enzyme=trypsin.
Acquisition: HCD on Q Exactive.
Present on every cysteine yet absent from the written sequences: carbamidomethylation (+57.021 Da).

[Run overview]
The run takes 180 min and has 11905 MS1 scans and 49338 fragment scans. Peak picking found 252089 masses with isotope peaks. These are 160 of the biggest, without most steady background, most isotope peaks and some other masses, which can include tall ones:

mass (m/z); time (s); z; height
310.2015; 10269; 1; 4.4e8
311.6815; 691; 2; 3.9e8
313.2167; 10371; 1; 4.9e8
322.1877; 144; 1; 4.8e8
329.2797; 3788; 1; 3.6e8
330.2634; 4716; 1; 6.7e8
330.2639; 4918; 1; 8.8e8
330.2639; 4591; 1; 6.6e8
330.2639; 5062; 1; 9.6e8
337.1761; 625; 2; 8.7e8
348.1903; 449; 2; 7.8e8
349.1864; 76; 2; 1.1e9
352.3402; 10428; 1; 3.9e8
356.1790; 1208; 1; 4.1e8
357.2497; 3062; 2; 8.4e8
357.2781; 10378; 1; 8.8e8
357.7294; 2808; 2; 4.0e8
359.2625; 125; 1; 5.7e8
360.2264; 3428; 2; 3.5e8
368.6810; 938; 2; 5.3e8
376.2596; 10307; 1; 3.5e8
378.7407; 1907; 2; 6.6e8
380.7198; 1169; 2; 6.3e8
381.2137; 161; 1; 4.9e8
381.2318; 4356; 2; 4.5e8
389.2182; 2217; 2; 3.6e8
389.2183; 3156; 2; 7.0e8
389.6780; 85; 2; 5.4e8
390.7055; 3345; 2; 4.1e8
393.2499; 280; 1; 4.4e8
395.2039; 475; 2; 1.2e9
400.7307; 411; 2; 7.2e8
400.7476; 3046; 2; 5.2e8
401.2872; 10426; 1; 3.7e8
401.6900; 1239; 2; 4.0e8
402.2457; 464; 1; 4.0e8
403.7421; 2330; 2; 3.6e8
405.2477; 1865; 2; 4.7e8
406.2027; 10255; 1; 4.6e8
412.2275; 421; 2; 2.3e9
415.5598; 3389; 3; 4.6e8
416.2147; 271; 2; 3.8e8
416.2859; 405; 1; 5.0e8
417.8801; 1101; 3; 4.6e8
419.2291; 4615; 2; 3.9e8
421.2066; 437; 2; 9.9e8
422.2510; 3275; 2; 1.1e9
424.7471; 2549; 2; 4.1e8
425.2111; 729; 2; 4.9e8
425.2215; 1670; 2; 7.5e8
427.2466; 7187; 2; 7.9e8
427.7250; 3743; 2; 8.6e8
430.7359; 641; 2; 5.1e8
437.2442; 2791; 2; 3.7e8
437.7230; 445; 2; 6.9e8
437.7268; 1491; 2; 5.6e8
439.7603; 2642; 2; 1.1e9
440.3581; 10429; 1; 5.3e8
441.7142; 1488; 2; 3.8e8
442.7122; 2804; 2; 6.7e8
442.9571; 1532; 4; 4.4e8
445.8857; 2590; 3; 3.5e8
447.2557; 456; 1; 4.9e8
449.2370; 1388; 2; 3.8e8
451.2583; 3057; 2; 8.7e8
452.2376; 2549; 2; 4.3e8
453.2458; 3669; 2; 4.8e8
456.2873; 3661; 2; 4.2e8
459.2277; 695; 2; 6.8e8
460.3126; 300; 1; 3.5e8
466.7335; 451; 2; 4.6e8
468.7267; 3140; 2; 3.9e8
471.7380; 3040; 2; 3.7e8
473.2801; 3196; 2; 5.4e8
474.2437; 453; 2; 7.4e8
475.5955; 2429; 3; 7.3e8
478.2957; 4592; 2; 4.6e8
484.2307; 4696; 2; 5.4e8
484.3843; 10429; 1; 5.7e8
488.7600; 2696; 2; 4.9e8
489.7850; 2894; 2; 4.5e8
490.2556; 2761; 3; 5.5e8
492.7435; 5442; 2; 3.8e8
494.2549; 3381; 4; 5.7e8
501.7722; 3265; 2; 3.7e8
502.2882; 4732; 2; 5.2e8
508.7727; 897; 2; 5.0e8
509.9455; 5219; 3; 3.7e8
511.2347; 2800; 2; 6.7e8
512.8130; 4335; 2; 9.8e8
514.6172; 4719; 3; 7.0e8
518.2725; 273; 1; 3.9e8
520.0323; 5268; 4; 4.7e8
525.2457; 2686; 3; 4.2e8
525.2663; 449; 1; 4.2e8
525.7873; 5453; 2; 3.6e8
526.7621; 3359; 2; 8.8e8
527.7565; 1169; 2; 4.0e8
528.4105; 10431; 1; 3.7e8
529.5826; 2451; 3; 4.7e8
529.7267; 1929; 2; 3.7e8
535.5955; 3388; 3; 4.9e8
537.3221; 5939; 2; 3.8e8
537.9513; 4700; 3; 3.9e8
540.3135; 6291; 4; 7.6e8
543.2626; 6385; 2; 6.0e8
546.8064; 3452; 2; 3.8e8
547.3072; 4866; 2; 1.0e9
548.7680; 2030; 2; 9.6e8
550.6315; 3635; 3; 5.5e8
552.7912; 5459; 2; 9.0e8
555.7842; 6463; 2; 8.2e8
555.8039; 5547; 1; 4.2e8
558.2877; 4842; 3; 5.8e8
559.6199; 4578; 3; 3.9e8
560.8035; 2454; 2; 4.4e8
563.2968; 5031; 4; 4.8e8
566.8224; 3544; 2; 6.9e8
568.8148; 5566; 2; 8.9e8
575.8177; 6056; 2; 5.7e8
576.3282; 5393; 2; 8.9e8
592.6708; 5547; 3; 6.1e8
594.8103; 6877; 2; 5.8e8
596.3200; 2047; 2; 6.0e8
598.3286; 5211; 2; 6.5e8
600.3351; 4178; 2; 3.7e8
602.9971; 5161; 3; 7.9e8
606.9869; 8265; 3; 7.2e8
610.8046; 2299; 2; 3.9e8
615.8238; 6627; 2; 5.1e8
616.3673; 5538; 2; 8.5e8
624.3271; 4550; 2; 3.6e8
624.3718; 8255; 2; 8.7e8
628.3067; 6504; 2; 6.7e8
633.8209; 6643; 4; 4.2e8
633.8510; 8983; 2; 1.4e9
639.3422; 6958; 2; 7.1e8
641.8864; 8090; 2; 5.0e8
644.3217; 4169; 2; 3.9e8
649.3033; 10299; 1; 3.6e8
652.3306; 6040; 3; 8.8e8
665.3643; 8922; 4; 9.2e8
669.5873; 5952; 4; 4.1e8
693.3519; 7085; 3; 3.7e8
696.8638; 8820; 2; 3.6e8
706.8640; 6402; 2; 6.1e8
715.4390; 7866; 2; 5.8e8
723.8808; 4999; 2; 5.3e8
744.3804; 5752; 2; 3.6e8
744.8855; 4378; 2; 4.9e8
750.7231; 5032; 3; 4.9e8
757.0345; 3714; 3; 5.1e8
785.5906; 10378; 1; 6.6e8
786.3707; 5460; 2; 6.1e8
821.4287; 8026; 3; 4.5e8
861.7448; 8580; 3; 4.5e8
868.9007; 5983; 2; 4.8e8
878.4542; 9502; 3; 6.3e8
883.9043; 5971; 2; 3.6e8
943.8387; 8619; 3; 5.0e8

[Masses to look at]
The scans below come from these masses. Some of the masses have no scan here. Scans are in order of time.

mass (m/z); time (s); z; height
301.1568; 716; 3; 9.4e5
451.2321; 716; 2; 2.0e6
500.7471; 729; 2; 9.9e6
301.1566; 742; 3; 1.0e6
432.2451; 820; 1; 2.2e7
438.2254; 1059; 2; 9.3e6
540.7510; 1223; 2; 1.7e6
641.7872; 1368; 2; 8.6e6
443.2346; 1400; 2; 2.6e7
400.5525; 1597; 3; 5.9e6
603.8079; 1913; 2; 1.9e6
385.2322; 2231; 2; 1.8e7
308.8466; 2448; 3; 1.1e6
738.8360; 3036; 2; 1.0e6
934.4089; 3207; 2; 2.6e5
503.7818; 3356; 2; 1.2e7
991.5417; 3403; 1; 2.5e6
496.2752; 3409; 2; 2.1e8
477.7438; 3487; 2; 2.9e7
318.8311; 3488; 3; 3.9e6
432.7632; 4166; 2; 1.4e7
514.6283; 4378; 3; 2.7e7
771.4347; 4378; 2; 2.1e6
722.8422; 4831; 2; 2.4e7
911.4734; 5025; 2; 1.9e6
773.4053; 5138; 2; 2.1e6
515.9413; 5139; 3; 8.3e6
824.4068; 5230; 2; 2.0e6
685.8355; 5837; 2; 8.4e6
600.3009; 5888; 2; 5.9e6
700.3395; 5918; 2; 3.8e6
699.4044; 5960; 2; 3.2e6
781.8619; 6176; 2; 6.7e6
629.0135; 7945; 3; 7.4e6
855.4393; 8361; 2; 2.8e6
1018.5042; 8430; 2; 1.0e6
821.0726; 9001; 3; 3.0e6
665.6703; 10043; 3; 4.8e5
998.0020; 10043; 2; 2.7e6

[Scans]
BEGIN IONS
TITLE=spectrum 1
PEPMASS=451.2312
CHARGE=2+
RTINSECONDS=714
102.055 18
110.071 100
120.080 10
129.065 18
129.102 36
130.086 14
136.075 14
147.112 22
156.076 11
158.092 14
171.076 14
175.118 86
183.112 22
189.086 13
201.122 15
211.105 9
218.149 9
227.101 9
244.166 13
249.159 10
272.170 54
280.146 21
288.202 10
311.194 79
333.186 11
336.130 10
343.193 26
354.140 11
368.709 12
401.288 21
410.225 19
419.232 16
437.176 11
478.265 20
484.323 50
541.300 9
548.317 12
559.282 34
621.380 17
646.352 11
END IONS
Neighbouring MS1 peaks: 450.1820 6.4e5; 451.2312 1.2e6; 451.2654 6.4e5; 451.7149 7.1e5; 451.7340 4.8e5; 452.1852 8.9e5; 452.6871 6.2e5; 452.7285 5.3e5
Hits: {"TDHM(ox)IIR": "99%"}
What each peak is: 175.118 is y1, 288.202 is y2, 401.288 is y3, 548.317 is y4, 343.193 is y5^2+, 354.140 is b3, 158.092 is y1-NH3, 484.323 is y4-CH4SO, 621.380 is y5-CH4SO, 311.194 is y5-CH4SO^2+, 336.130 is b3-H2O, 437.176 is b4-CH4SO, 189.086 is a2, 419.232 is p-CH4SO^2+, 110.071 is immonium H

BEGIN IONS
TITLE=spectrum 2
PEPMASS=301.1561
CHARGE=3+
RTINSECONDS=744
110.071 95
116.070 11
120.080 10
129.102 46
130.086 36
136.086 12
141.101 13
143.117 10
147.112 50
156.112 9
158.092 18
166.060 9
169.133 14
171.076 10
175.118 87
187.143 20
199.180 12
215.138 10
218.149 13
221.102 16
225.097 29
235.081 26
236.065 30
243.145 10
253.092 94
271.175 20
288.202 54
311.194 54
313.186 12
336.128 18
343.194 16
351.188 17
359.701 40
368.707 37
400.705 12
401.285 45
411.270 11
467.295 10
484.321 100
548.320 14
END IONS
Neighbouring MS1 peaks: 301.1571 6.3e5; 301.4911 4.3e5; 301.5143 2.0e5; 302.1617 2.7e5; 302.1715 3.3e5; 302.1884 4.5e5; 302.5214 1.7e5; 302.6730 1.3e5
The same neutral mass as scan 1, at another charge and at about the same time. Shared peaks include scan 1's y1, y2, y3, y4 and y5^2+.
Hits: {"TDHM(ox)IIR": "99%"}
What each peak is: 175.118 is y1, 288.202 is y2, 401.285 is y3, 548.320 is y4, 343.194 is y5^2+, 400.705 is y6^2+, 158.092 is y1-NH3, 271.175 is y2-NH3, 484.321 is y4-CH4SO, 311.194 is y5-CH4SO^2+, 368.707 is y6-CH4SO^2+, 336.128 is b3-H2O, 110.071 is immonium H

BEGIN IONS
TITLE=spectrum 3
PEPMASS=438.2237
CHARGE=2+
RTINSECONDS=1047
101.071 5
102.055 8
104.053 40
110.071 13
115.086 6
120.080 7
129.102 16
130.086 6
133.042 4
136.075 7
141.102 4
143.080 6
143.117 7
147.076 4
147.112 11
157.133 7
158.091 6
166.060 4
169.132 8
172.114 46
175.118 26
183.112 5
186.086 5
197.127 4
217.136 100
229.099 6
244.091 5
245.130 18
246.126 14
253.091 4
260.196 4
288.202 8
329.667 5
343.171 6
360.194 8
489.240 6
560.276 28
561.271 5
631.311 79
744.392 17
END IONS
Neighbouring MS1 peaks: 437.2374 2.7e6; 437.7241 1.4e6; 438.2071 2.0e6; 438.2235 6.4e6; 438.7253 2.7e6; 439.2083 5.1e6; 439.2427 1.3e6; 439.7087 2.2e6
Hits: {"MLAAENAR": "99%"}
What each peak is: 175.118 is y1, 360.194 is y3, 489.240 is y4, 560.276 is y5, 631.311 is y6, 744.392 is y7, 245.130 is b2, 158.091 is y1-NH3, 343.171 is y3-NH3, 217.136 is a2, 115.086 is int(AA-CO), 143.080 is int(AA), 186.086 is int(NA), 244.091 is int(EN), 102.055 is immonium E, 104.053 is immonium M

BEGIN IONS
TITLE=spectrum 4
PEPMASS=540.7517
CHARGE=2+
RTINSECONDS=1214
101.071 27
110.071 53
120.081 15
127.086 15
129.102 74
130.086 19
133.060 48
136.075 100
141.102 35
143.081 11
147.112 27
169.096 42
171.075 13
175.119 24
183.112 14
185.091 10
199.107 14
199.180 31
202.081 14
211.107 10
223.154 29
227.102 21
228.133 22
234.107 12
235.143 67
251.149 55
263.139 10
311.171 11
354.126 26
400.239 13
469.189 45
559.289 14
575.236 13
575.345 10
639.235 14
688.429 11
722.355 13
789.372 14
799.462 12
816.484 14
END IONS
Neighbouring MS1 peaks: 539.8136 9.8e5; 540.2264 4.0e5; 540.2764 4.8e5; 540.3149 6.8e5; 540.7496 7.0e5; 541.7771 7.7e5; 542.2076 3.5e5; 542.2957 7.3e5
Hits: {"INTIM(ox)DSDR": "90%"}
What each peak is: 175.119 is y1, 639.235 is y5, 228.133 is b2, 789.372 is y7-CH4SO, 211.107 is b2-NH3, 311.171 is b3-H2O

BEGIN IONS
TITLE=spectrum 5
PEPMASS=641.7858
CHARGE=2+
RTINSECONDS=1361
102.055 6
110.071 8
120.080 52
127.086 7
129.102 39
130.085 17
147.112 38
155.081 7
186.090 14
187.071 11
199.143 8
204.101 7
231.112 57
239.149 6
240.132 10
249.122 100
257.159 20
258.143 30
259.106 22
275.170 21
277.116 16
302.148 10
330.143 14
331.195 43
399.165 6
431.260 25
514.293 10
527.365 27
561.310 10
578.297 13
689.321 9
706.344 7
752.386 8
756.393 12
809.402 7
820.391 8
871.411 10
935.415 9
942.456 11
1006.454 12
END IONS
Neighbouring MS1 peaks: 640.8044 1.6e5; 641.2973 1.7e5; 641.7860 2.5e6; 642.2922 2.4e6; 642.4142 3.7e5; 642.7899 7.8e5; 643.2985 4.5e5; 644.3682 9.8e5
Hits: {"EFADNQM(ox)GVQK": "99%"}
What each peak is: 147.112 is y1, 275.170 is y2, 431.260 is y4, 578.297 is y5, 706.344 is y6, 820.391 is y7, 935.415 is y8, 1006.454 is y9, 277.116 is b2, 129.102 is y1-H2O, 130.085 is y1-NH3, 257.159 is y2-H2O, 258.143 is y2-NH3, 514.293 is y5-CH4SO, 689.321 is y6-NH3, 756.393 is y7-CH4SO, 942.456 is y9-CH4SO, 259.106 is b2-H2O, 330.143 is b3-H2O, 102.055 is a1, 249.122 is a2, 187.071 is int(AD), 120.080 is immonium F

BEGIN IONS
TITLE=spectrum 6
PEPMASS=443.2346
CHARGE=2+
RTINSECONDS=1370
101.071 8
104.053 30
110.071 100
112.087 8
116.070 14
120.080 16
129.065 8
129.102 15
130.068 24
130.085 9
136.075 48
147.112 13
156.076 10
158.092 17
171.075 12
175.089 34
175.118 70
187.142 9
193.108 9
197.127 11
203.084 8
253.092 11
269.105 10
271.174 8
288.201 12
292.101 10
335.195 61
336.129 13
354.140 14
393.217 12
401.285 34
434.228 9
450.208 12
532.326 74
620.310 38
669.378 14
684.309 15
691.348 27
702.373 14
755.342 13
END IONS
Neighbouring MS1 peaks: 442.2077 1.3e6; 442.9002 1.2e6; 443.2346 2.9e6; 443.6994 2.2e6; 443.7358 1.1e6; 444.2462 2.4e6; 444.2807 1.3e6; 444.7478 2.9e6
Against scan 2, the neutral mass is about 15.99 Da lighter. The peaks in common include scan 2's y1, y2 and y3. Moved by the same mass, divided by the ion's charge: scan 2's y4 to 532.326, y5^2+ to 335.195.
Hits: {"TDHMIIR": "99%"}
What each peak is: 175.118 is y1, 288.201 is y2, 401.285 is y3, 532.326 is y4, 669.378 is y5, 335.195 is y5^2+, 354.140 is b3, 158.092 is y1-NH3, 271.174 is y2-NH3, 336.129 is b3-H2O, 434.228 is p-H2O^2+, 253.092 is int(DH), 269.105 is int(HM), 104.053 is immonium M, 110.071 is immonium H, 112.087 is immonium R-NH3

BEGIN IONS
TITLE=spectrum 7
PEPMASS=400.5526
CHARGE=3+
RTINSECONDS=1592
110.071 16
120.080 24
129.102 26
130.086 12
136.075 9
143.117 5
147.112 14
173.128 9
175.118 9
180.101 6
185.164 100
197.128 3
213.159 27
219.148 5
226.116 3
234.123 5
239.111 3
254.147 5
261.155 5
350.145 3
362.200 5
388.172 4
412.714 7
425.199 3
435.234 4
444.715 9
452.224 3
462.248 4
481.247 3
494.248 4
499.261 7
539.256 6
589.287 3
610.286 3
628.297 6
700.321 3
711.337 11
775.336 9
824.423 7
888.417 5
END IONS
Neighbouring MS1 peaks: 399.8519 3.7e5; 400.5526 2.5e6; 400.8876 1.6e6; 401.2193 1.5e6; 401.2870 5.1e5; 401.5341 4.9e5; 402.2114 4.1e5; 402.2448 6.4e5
Hits: {"VIVLM(ox)EHTNK": "99%"}
What each peak is: 147.112 is y1, 261.155 is y2, 362.200 is y3, 499.261 is y4, 628.297 is y5, 775.336 is y6, 388.172 is y6^2+, 888.417 is y7, 444.715 is y7^2+, 494.248 is y8^2+, 213.159 is b2, 129.102 is y1-H2O, 130.086 is y1-NH3, 481.247 is y4-H2O, 610.286 is y5-H2O, 711.337 is y6-CH4SO, 824.423 is y7-CH4SO, 412.714 is y7-CH4SO^2+, 462.248 is y8-CH4SO^2+, 185.164 is a2, 239.111 is int(HT), 110.071 is immonium H

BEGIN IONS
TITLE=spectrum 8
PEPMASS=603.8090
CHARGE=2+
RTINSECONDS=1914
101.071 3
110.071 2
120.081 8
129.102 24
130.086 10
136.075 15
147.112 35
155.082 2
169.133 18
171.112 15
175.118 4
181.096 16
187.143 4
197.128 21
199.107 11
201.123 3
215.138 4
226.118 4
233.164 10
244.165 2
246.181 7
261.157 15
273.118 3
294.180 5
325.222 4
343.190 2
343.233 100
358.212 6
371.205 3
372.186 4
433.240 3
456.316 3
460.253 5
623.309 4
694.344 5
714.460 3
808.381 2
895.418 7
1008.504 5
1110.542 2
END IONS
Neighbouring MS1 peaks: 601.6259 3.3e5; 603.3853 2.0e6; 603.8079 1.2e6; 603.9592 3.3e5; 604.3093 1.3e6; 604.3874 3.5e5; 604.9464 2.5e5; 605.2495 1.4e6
Hits: {"PTLSNAYAQNK": "99%"}
What each peak is: 147.112 is y1, 261.157 is y2, 460.253 is y4, 623.309 is y5, 694.344 is y6, 808.381 is y7, 895.418 is y8, 1008.504 is y9, 199.107 is b2, 129.102 is y1-H2O, 130.086 is y1-NH3, 372.186 is y3-NH3, 181.096 is b2-H2O, 294.180 is b3-H2O, 171.112 is a2, 273.118 is int(SNA), 101.071 is immonium Q, 136.075 is immonium Y

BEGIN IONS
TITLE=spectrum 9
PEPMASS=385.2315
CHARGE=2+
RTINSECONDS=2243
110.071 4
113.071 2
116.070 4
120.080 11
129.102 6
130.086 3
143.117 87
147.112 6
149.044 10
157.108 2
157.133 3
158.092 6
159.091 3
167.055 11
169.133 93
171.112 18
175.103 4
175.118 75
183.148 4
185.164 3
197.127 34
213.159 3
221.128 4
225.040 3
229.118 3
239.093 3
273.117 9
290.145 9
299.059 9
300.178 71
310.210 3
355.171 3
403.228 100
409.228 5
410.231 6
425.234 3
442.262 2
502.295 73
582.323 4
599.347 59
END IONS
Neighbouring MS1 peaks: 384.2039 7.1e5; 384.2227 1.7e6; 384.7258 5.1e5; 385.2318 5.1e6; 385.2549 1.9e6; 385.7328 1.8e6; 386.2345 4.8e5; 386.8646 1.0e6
Hits: {"AVPVIDR": "85%"}
What each peak is: 175.118 is y1, 290.145 is y2, 403.228 is y3, 502.295 is y4, 599.347 is y5, 300.178 is y5^2+, 171.112 is b2, 157.108 is y1-H2O, 158.092 is y1-NH3, 273.117 is y2-NH3, 582.323 is y5-NH3, 143.117 is a2, 169.133 is int(VP-CO), 185.164 is int(VI-CO), 197.127 is int(VP), 213.159 is int(VI), 229.118 is int(ID), 310.210 is int(PVI), 425.234 is int(PVID)

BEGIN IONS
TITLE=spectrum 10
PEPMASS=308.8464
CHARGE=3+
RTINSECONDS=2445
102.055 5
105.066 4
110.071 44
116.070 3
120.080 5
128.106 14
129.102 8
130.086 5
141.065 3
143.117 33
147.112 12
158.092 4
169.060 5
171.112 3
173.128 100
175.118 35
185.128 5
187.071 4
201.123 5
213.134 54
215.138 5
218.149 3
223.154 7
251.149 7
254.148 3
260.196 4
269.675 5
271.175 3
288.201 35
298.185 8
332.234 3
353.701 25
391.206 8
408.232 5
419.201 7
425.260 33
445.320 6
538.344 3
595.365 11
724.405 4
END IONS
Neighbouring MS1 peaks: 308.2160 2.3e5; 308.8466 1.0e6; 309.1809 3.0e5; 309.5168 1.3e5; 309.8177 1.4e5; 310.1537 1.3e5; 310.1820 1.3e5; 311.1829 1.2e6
Hits: {"SIEGIHIR": "99%"}
What each peak is: 175.118 is y1, 288.201 is y2, 425.260 is y3, 213.134 is y3^2+, 538.344 is y4, 269.675 is y4^2+, 595.365 is y5, 298.185 is y5^2+, 724.405 is y6, 201.123 is b2, 158.092 is y1-NH3, 271.175 is y2-NH3, 408.232 is y3-NH3, 353.701 is y6-H2O^2+, 173.128 is a2, 143.117 is int(GI-CO), 169.060 is int(EG-H2O), 171.112 is int(GI), 187.071 is int(EG), 223.154 is int(IH-CO), 251.149 is int(IH), 102.055 is immonium E, 110.071 is immonium H

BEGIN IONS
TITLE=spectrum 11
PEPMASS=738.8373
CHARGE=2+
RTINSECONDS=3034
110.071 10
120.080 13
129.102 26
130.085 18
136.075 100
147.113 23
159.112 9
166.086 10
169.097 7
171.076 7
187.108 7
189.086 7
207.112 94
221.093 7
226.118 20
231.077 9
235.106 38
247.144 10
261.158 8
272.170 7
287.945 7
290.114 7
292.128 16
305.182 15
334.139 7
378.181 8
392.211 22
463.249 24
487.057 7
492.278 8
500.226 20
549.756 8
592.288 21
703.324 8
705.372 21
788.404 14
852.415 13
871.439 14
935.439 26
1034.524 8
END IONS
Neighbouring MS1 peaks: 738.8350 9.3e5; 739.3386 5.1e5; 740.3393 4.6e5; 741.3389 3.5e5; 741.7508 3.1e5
Hits: {"AYGSVM(ox)M(ox)LEASSAK": "99%"}
What each peak is: 147.113 is y1, 305.182 is y3, 392.211 is y4, 463.249 is y5, 592.288 is y6, 705.372 is y7, 852.415 is y8, 500.226 is y9^2+, 549.756 is y10^2+, 703.324 is y13^2+, 235.106 is b2, 292.128 is b3, 129.102 is y1-H2O, 130.085 is y1-NH3, 207.112 is a2, 159.112 is int(SV-CO), 169.097 is int(SV-H2O), 187.108 is int(SV), 221.093 is int(YG), 334.139 is int(SVM(ox)), 136.075 is immonium Y

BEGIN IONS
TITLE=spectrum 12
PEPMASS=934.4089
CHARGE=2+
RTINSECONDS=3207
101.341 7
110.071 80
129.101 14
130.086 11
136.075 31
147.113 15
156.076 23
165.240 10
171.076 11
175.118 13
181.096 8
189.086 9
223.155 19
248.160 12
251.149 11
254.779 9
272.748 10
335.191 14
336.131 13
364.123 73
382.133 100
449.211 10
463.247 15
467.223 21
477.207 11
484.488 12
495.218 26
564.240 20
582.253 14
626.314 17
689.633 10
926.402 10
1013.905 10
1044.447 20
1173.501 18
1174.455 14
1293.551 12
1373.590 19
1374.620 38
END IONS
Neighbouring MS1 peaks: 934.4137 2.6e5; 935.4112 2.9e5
Hits: no confident match

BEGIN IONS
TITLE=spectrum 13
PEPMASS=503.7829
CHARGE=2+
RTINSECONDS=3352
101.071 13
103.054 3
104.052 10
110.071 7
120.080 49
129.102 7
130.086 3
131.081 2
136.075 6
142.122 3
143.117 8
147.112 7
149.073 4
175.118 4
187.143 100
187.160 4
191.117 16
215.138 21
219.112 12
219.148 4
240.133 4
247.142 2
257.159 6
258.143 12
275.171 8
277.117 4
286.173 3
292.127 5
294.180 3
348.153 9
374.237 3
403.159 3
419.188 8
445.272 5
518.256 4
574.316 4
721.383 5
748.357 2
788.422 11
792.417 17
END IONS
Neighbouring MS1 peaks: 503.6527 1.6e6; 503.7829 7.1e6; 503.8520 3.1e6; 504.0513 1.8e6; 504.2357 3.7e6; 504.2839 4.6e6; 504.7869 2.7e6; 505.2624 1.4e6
Hits: {"TLAFEAVQK": "99%"}
What each peak is: 147.112 is y1, 275.171 is y2, 374.237 is y3, 445.272 is y4, 574.316 is y5, 721.383 is y6, 792.417 is y7, 215.138 is b2, 286.173 is b3, 129.102 is y1-H2O, 130.086 is y1-NH3, 257.159 is y2-H2O, 258.143 is y2-NH3, 187.143 is a2, 191.117 is int(AF-CO), 219.112 is int(AF), 277.117 is int(FE), 348.153 is int(AFE), 419.188 is int(AFEA), 101.071 is immonium Q, 120.080 is immonium F

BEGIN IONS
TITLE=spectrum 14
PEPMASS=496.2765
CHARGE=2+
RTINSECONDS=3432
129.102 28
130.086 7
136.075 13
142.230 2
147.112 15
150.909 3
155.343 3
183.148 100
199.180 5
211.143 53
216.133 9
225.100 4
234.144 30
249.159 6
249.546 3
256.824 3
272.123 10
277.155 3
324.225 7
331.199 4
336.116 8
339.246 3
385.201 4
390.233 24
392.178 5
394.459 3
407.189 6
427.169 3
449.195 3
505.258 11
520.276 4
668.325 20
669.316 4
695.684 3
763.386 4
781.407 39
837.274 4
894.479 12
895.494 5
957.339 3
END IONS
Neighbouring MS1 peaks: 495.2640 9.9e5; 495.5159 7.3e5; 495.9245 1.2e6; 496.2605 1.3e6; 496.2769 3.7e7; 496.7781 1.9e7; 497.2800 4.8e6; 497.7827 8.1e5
Hits: {"PLLYDGVSK": "99%"}
What each peak is: 147.112 is y1, 234.144 is y2, 390.233 is y4, 505.258 is y5, 668.325 is y6, 781.407 is y7, 211.143 is b2, 324.225 is b3, 129.102 is y1-H2O, 130.086 is y1-NH3, 216.133 is y2-H2O, 183.148 is a2, 249.159 is int(LY-CO), 272.123 is int(DGV), 277.155 is int(LY), 336.116 is int(YDG), 392.178 is int(LYD), 136.075 is immonium Y

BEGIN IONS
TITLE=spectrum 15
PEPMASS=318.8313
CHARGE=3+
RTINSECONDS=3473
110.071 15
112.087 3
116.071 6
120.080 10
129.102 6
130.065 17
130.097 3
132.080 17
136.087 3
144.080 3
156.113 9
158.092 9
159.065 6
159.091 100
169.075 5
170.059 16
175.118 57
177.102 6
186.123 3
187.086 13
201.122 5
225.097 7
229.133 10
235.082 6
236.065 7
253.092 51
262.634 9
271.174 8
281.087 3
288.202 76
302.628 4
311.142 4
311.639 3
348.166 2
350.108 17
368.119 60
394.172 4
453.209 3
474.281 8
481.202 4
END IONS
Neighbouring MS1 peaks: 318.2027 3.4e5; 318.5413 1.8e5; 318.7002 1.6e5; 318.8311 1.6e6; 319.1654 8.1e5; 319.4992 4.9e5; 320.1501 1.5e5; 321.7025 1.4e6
Hits: {"DHDIWIR": "98%"}
What each peak is: 175.118 is y1, 288.202 is y2, 474.281 is y3, 253.092 is b2, 368.119 is b3, 481.202 is b4, 158.092 is y1-NH3, 271.174 is y2-NH3, 229.133 is y3-NH3^2+, 235.082 is b2-H2O, 350.108 is b3-H2O, 225.097 is a2, 453.209 is a4, 110.071 is immonium H, 112.087 is immonium R-NH3, 159.091 is immonium W

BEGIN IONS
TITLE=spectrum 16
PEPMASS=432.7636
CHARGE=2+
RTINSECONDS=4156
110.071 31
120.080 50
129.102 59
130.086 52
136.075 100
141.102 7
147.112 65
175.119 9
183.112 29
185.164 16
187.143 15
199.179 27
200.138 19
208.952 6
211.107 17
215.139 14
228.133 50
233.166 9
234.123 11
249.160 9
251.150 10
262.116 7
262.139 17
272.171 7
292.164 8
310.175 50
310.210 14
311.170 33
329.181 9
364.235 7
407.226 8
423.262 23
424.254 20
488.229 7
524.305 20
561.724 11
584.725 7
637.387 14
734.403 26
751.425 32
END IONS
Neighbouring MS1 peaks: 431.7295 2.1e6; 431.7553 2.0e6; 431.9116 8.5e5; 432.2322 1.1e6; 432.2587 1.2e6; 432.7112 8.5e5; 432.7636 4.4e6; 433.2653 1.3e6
Hits: {"INLTLYK": "98%"}
What each peak is: 147.112 is y1, 310.175 is y2, 423.262 is y3, 524.305 is y4, 637.387 is y5, 751.425 is y6, 228.133 is b2, 129.102 is y1-H2O, 130.086 is y1-NH3, 292.164 is y2-H2O, 734.403 is y6-NH3, 211.107 is b2-NH3, 200.138 is a2, 187.143 is int(LT-CO), 215.139 is int(LT), 311.170 is int(NLT-H2O), 329.181 is int(NLT), 136.075 is immonium Y

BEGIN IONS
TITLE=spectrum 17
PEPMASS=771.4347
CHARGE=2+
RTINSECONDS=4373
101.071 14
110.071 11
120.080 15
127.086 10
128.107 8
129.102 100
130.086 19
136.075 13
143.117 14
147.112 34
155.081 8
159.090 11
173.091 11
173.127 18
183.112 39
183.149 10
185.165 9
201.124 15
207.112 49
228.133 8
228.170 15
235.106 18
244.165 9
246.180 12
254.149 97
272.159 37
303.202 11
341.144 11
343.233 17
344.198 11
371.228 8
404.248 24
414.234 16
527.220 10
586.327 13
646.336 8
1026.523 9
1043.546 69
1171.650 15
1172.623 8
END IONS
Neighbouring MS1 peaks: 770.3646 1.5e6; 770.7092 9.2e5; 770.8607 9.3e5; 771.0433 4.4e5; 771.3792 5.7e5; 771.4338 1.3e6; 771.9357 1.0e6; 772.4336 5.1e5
Hits: {"VTAVKPNEWITGVK": "99%"}
What each peak is: 147.112 is y1, 246.180 is y2, 303.202 is y3, 404.248 is y4, 1043.546 is y9, 1171.650 is y10, 586.327 is y10^2+, 201.124 is b2, 272.159 is b3, 371.228 is b4, 129.102 is y1-H2O, 130.086 is y1-NH3, 228.170 is y2-H2O, 1026.523 is y9-NH3, 183.112 is b2-H2O, 254.149 is b3-H2O, 173.127 is a2, 244.165 is a3, 343.233 is a4, 155.081 is int(TA-H2O), 173.091 is int(TA), 341.144 is int(PNE), 527.220 is int(PNEW), 159.090 is immonium W

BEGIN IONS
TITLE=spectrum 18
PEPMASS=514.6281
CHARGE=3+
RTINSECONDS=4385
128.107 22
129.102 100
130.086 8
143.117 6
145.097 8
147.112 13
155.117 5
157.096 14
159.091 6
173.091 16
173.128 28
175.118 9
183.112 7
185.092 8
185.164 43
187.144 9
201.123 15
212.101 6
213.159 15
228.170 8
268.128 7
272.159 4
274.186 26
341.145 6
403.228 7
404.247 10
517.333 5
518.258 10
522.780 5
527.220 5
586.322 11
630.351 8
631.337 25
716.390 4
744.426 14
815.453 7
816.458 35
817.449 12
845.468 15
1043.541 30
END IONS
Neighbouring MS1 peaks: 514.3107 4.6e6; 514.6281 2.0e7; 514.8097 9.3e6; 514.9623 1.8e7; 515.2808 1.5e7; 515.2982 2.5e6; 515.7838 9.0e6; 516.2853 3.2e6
The same neutral mass as scan 17, in a different charge state and at about the same time. Recurring here: scan 17's b2, b3, y1, y4, y9 and y10^2+.
Hits: {"VTAVKPNEWITGVK": "99%"}
What each peak is: 147.112 is y1, 404.247 is y4, 517.333 is y5, 1043.541 is y9, 586.322 is y10^2+, 201.123 is b2, 272.159 is b3, 129.102 is y1-H2O, 130.086 is y1-NH3, 228.170 is y2-H2O, 183.112 is b2-H2O, 173.128 is a2, 341.145 is int(PNE), 527.220 is int(PNEW), 159.091 is immonium W

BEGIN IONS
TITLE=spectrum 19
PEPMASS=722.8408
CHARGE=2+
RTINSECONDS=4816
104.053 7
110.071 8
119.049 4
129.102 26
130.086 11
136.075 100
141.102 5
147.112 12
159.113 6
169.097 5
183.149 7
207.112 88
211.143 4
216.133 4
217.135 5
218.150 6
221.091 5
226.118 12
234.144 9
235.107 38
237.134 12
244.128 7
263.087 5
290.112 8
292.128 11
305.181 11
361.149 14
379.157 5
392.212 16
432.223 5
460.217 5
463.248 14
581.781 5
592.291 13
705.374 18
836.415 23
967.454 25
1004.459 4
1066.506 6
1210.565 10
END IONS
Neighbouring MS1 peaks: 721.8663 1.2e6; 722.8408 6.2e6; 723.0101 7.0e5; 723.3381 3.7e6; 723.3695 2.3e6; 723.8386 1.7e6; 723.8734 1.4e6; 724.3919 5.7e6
Relative to scan 11, this peptide measures about 31.99 Da lighter. The peaks in common include that scan's b2, b3, y1, y3, y4, y5, y6 and y7.
Hits: {"AYGSVMMLEASSAK": "99%"}
What each peak is: 147.112 is y1, 218.150 is y2, 305.181 is y3, 392.212 is y4, 463.248 is y5, 592.291 is y6, 705.374 is y7, 836.415 is y8, 967.454 is y9, 1210.565 is y12, 235.107 is b2, 292.128 is b3, 379.157 is b4, 129.102 is y1-H2O, 130.086 is y1-NH3, 361.149 is b4-H2O, 460.217 is b5-H2O, 207.112 is a2, 221.091 is int(YG), 226.118 is int(GSV-H2O), 244.128 is int(GSV), 263.087 is int(MM), 104.053 is immonium M, 136.075 is immonium Y

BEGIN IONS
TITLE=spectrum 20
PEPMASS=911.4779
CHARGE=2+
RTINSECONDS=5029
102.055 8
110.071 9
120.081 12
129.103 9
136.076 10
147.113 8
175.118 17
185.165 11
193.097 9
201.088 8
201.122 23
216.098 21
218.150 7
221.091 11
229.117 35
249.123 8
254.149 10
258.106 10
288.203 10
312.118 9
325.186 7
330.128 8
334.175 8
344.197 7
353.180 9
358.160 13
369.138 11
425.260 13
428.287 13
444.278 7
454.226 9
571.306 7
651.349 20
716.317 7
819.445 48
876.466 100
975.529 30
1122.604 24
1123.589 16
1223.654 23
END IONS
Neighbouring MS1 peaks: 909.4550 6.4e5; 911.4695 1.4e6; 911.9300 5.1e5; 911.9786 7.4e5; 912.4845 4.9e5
Hits: {"VEEAGLTFVGPAPEHIR": "99%"}
What each peak is: 175.118 is y1, 288.203 is y2, 425.260 is y3, 651.349 is y5, 819.445 is y7, 876.466 is y8, 975.529 is y9, 1122.604 is y10, 1223.654 is y11, 229.117 is b2, 358.160 is b3, 201.122 is a2, 201.088 is int(EA), 249.123 is int(TF), 254.149 is int(VGP), 258.106 is int(EAG), 312.118 is int(EEA-H2O), 325.186 is int(VGPA), 330.128 is int(EEA), 102.055 is immonium E, 110.071 is immonium H, 120.081 is immonium F

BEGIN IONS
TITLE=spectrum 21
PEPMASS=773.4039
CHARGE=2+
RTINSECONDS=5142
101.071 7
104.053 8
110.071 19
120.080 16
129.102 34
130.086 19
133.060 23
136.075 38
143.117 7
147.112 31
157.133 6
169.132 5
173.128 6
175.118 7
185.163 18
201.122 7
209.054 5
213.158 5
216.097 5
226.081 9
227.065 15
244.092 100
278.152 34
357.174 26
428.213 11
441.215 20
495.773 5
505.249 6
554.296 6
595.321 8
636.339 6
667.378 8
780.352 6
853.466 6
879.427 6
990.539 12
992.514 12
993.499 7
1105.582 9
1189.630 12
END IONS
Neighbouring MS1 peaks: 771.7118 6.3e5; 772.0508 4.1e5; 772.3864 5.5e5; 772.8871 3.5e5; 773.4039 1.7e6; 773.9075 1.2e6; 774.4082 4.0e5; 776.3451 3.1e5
Hits: {"DQIAQHSVLLYMK": "99%"}
What each peak is: 147.112 is y1, 278.152 is y2, 441.215 is y3, 554.296 is y4, 667.378 is y5, 990.539 is y8, 495.773 is y8^2+, 1189.630 is y10, 595.321 is y10^2+, 244.092 is b2, 357.174 is b3, 428.213 is b4, 780.352 is b7, 879.427 is b8, 992.514 is b9, 1105.582 is b10, 129.102 is y1-H2O, 130.086 is y1-NH3, 226.081 is b2-H2O, 227.065 is b2-NH3, 216.097 is a2, 185.163 is int(VL-CO), 213.158 is int(VL), 101.071 is immonium Q, 104.053 is immonium M, 110.071 is immonium H, 136.075 is immonium Y

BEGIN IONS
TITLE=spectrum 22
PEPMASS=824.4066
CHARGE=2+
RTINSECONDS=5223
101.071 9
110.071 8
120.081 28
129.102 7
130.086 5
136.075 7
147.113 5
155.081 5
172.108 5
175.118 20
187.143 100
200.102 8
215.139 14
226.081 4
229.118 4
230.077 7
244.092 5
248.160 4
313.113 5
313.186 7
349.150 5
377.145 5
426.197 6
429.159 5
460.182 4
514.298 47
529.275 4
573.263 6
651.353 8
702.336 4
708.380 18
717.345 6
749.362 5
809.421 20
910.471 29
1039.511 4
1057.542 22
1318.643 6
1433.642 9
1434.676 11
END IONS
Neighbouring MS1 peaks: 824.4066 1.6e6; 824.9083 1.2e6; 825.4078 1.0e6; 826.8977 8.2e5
Hits: {"TIDGGFFTTGHPLER": "99%"}
What each peak is: 175.118 is y1, 514.298 is y4, 651.353 is y5, 708.380 is y6, 809.421 is y7, 910.471 is y8, 1057.542 is y9, 529.275 is y9^2+, 1318.643 is y12, 717.345 is y13^2+, 215.139 is b2, 426.197 is b5-H2O, 573.263 is b6-H2O, 187.143 is a2, 229.118 is int(ID), 230.077 is int(DGG), 377.145 is int(DGGF), 110.071 is immonium H, 120.081 is immonium F

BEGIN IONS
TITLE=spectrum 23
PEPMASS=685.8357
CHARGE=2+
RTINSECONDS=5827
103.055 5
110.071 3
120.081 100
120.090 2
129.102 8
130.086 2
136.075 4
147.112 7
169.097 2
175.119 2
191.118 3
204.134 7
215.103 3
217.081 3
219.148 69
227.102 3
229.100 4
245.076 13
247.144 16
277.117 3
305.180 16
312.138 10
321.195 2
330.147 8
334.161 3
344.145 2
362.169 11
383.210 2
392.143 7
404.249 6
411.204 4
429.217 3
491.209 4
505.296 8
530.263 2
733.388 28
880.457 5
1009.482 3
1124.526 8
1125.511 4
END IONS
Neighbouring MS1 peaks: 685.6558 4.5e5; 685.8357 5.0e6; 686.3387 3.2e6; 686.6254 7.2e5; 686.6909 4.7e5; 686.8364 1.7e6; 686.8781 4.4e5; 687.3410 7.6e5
Hits: {"FVDEFPMTVTGK": "99%"}
What each peak is: 147.112 is y1, 204.134 is y2, 305.180 is y3, 404.249 is y4, 505.296 is y5, 733.388 is y7, 880.457 is y8, 1124.526 is y10, 247.144 is b2, 362.169 is b3, 491.209 is b4, 129.102 is y1-H2O, 130.086 is y1-NH3, 219.148 is a2, 215.103 is int(VD), 217.081 is int(DE-CO), 229.100 is int(PM), 245.076 is int(DE), 277.117 is int(EF), 312.138 is int(PMT-H2O), 330.147 is int(PMT), 344.145 is int(VDE), 392.143 is int(DEF), 429.217 is int(PMTV), 530.263 is int(PMTVT), 120.081 is immonium F

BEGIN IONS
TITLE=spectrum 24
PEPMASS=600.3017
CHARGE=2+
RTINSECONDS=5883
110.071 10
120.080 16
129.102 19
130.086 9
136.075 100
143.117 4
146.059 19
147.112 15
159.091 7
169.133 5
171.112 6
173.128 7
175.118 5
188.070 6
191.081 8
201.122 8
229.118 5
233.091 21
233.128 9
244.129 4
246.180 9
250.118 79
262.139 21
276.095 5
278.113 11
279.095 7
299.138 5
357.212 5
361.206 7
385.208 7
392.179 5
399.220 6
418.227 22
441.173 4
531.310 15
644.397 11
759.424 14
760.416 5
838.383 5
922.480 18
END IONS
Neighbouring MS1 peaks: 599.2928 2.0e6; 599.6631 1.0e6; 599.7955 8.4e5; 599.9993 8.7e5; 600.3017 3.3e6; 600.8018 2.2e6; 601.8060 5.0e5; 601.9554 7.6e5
Hits: {"NYYDILGVDK": "99%"}
What each peak is: 147.112 is y1, 262.139 is y2, 361.206 is y3, 418.227 is y4, 531.310 is y5, 644.397 is y6, 759.424 is y7, 922.480 is y8, 278.113 is b2, 441.173 is b3, 129.102 is y1-H2O, 130.086 is y1-NH3, 244.129 is y2-H2O, 250.118 is a2, 143.117 is int(LG-CO), 171.112 is int(LG), 201.122 is int(DI-CO), 229.118 is int(DI), 279.095 is int(YD), 385.208 is int(LGVD), 392.179 is int(YDI), 399.220 is int(DILG), 136.075 is immonium Y

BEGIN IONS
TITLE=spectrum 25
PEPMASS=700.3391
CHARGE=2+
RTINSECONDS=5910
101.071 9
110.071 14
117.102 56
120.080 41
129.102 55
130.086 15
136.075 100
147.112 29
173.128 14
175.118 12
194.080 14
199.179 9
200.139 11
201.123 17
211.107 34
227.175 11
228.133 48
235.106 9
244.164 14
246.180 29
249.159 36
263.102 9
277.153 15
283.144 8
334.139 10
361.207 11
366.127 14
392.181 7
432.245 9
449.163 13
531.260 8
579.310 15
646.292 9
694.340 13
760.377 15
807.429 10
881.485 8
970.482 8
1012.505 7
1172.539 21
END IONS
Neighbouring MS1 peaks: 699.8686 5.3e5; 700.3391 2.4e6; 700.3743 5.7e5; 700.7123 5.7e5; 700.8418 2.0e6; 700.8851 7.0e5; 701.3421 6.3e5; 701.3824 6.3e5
Hits: {"VQSDYLDFADVK": "99%"}
What each peak is: 147.112 is y1, 246.180 is y2, 361.207 is y3, 432.245 is y4, 579.310 is y5, 694.340 is y6, 807.429 is y7, 970.482 is y8, 1172.539 is y10, 228.133 is b2, 129.102 is y1-H2O, 130.086 is y1-NH3, 211.107 is b2-NH3, 200.139 is a2, 235.106 is int(DF-CO), 249.159 is int(YL-CO), 263.102 is int(DF), 277.153 is int(YL), 334.139 is int(DFA), 366.127 is int(SDY), 392.181 is int(DYL), 449.163 is int(DFAD), 101.071 is immonium Q, 120.080 is immonium F, 136.075 is immonium Y

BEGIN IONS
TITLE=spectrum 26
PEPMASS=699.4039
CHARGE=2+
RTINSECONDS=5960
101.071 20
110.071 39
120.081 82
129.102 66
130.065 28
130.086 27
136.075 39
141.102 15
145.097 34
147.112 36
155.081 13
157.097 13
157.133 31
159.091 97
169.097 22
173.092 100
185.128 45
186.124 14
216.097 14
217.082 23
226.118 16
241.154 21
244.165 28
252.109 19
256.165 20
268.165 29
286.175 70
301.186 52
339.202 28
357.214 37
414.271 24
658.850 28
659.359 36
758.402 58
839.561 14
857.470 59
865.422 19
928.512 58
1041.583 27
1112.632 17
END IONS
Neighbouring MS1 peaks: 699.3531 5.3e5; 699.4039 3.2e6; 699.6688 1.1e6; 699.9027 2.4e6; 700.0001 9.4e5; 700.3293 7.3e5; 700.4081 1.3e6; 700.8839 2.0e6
Hits: {"TALALAVSQELGPK": "99%"}
What each peak is: 147.112 is y1, 244.165 is y2, 301.186 is y3, 414.271 is y4, 758.402 is y7, 857.470 is y8, 928.512 is y9, 1041.583 is y10, 1112.632 is y11, 173.092 is b2, 286.175 is b3, 357.214 is b4, 129.102 is y1-H2O, 130.086 is y1-NH3, 155.081 is b2-H2O, 268.165 is b3-H2O, 339.202 is b4-H2O, 145.097 is a2, 157.133 is int(AL-CO), 185.128 is int(AL), 216.097 is int(SQ), 256.165 is int(ALA), 101.071 is immonium Q

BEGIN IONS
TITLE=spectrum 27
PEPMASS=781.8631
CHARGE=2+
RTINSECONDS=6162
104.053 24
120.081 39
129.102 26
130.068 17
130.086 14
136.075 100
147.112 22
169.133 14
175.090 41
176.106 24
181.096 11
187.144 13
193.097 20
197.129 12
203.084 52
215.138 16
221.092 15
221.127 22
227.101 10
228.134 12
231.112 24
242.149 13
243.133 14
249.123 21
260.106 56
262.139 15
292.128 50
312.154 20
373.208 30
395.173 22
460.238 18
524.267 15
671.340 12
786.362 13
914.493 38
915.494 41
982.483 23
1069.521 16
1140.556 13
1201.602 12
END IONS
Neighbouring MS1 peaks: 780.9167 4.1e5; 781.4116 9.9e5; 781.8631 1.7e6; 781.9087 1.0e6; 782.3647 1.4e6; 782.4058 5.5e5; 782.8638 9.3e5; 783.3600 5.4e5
Hits: {"MAGYASPVDFYVDK": "99%"}
What each peak is: 147.112 is y1, 262.139 is y2, 524.267 is y4, 671.340 is y5, 786.362 is y6, 982.483 is y8, 1069.521 is y9, 1140.556 is y10, 203.084 is b2, 260.106 is b3, 129.102 is y1-H2O, 130.086 is y1-NH3, 175.090 is a2, 169.133 is int(PV-CO), 193.097 is int(GY-CO), 197.129 is int(PV), 221.092 is int(GY), 292.128 is int(AGY), 312.154 is int(PVD), 104.053 is immonium M, 120.081 is immonium F, 136.075 is immonium Y

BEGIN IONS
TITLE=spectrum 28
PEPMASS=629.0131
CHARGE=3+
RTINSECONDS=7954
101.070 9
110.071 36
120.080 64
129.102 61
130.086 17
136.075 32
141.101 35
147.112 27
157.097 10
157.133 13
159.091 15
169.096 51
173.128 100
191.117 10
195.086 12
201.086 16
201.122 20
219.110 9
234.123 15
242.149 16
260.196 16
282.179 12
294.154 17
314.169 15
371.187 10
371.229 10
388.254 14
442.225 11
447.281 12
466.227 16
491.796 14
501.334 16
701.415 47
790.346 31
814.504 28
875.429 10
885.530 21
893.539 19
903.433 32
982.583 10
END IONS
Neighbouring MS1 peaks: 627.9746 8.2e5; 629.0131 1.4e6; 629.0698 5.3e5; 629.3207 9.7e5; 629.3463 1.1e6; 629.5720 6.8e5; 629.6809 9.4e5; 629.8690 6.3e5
Hits: {"VGHYFADLPAIAELQLK": "99%"}
What each peak is: 147.112 is y1, 260.196 is y2, 388.254 is y3, 501.334 is y4, 701.415 is y6, 814.504 is y7, 885.530 is y8, 982.583 is y9, 491.796 is y9^2+, 157.097 is b2, 294.154 is b3, 790.346 is b7, 903.433 is b8, 130.086 is y1-NH3, 371.229 is y3-NH3, 129.102 is a2, 875.429 is a8, 141.101 is int(PA-CO), 169.096 is int(PA), 191.117 is int(FA-CO), 195.086 is int(GH), 201.086 is int(AE), 219.110 is int(FA), 242.149 is int(LQ), 282.179 is int(LPA), 314.169 is int(IAE), 442.225 is int(AELQ), 101.070 is immonium Q, 110.071 is immonium H, 120.080 is immonium F, 136.075 is immonium Y

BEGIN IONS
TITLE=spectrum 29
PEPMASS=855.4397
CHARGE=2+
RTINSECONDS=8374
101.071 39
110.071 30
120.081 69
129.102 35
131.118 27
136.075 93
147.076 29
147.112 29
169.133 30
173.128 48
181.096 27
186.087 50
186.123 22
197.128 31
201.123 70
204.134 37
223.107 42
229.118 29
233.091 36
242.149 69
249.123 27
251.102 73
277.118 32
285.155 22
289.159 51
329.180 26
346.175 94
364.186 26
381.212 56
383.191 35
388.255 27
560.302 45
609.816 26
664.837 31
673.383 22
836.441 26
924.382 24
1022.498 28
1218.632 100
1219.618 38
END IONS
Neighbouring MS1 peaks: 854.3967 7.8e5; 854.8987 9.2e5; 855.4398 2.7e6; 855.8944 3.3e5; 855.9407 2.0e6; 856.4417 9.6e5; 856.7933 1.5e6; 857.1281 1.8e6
Hits: {"YSLQPVADYLGDALGK": "99%"}
What each peak is: 147.112 is y1, 204.134 is y2, 388.255 is y4, 560.302 is y6, 673.383 is y7, 836.441 is y8, 1218.632 is y12, 609.816 is y12^2+, 251.102 is b2, 364.186 is b3, 129.102 is y1-H2O, 186.123 is y2-H2O, 664.837 is y13-H2O^2+, 233.091 is b2-H2O, 346.175 is b3-H2O, 223.107 is a2, 169.133 is int(PV-CO), 173.128 is int(SL-CO), 197.128 is int(PV), 201.123 is int(SL), 242.149 is int(LQ), 329.180 is int(SLQ), 383.191 is int(PVAD), 101.071 is immonium Q, 136.075 is immonium Y

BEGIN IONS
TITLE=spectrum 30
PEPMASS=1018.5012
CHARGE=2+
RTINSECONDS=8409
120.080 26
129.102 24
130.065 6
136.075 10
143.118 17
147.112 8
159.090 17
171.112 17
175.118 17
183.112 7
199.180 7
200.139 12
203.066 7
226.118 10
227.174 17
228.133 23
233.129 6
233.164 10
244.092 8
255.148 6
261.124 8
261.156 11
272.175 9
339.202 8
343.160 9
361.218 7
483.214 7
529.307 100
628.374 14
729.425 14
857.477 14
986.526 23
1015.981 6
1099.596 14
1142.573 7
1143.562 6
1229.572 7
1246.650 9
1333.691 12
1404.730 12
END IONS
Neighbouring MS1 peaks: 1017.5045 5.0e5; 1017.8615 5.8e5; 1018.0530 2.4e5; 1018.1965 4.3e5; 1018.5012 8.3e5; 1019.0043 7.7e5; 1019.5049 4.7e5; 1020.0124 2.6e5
Hits: {"AVGADSMASFIEQTVPASVR": "99%"}
What each peak is: 175.118 is y1, 361.218 is y3, 529.307 is y5, 628.374 is y6, 729.425 is y7, 857.477 is y8, 986.526 is y9, 1099.596 is y10, 1333.691 is y12, 1404.730 is y13, 171.112 is b2, 228.133 is b3, 483.214 is b6-H2O, 143.118 is a2, 200.139 is a3, 203.066 is int(DS), 233.164 is int(FI-CO), 244.092 is int(GAD), 261.156 is int(FI), 343.160 is int(VGAD), 120.080 is immonium F

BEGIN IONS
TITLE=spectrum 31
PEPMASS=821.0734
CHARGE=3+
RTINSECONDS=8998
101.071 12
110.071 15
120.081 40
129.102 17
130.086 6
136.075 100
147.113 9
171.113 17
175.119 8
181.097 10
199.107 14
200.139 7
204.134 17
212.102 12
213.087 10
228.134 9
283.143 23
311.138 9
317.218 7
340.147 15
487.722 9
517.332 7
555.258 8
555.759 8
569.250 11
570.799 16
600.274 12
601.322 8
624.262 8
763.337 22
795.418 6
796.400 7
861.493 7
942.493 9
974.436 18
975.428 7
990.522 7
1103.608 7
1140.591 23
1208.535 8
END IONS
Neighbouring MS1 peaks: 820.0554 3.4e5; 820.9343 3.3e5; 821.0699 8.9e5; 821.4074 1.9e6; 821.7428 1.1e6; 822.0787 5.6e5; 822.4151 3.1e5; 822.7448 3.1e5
Hits: {"FDSHLYPNYAIPTFYDSLIGK": "99%"}
What each peak is: 147.113 is y1, 204.134 is y2, 317.218 is y3, 517.332 is y5, 795.418 is y7, 942.493 is y8, 1140.591 is y10, 570.799 is y10^2+, 600.274 is b5, 763.337 is b6, 974.436 is b8, 487.722 is b8^2+, 569.250 is b9^2+, 1208.535 is b10, 129.102 is y1-H2O, 130.086 is y1-NH3, 171.113 is int(IG), 181.097 is int(PT-H2O), 199.107 is int(PT), 212.102 is int(PN), 283.143 is int(FY-CO), 311.138 is int(FY), 624.262 is int(PTFYD), 110.071 is immonium H, 120.081 is immonium F, 136.075 is immonium Y

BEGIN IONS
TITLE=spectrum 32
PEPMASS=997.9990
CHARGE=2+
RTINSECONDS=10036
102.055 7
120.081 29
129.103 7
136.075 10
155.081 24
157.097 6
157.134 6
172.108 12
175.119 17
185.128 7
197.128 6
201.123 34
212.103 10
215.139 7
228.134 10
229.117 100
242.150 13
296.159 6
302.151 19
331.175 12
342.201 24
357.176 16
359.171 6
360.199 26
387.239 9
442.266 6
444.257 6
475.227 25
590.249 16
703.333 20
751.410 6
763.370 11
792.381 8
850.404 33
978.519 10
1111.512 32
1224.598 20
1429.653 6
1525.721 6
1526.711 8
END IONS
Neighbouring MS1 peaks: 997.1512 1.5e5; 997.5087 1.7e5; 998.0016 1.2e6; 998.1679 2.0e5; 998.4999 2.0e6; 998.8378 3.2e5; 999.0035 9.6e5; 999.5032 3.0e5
Hits: {"VEIAGPGFINFFLDDNAR": "99%"}
What each peak is: 175.119 is y1, 360.199 is y3, 475.227 is y4, 590.249 is y5, 703.333 is y6, 850.404 is y7, 1111.512 is y9, 1224.598 is y10, 1525.721 is y13, 763.370 is y13^2+, 229.117 is b2, 342.201 is b3, 201.123 is a2, 155.081 is int(GP), 157.134 is int(IA-CO), 185.128 is int(IA), 212.103 is int(GPG), 228.134 is int(IN), 242.150 is int(IAG), 302.151 is int(PGF), 359.171 is int(GPGF), 102.055 is immonium E, 120.081 is immonium F

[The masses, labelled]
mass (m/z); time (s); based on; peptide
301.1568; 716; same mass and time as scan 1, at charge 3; TDHM(ox)IIR
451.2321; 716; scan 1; TDHM(ox)IIR
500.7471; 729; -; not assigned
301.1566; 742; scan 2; TDHM(ox)IIR
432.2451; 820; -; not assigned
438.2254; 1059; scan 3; MLAAENAR
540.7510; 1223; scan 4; INTIM(ox)DSDR
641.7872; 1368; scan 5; EFADNQM(ox)GVQK
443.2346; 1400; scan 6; TDHMIIR
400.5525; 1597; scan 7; VIVLM(ox)EHTNK
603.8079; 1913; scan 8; PTLSNAYAQNK
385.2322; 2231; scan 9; AVPVIDR
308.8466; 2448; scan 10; SIEGIHIR
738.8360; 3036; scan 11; AYGSVM(ox)M(ox)LEASSAK
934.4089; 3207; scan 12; not assigned
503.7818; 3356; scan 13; TLAFEAVQK
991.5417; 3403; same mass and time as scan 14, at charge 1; PLLYDGVSK
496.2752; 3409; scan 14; PLLYDGVSK
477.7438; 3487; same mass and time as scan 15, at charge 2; DHDIWIR
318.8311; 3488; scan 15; DHDIWIR
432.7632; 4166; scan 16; INLTLYK
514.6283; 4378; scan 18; VTAVKPNEWITGVK
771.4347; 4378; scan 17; VTAVKPNEWITGVK
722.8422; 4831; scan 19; AYGSVMMLEASSAK
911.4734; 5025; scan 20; VEEAGLTFVGPAPEHIR
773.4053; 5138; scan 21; DQIAQHSVLLYMK
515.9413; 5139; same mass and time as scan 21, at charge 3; DQIAQHSVLLYMK
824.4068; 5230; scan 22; TIDGGFFTTGHPLER
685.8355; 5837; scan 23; FVDEFPMTVTGK
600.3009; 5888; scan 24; NYYDILGVDK
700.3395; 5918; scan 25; VQSDYLDFADVK
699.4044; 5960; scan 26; TALALAVSQELGPK
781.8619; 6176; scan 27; MAGYASPVDFYVDK
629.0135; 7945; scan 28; VGHYFADLPAIAELQLK
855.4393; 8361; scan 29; YSLQPVADYLGDALGK
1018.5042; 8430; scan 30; AVGADSMASFIEQTVPASVR
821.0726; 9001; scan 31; FDSHLYPNYAIPTFYDSLIGK
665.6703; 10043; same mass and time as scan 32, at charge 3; VEIAGPGFINFFLDDNAR
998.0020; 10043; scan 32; VEIAGPGFINFFLDDNAR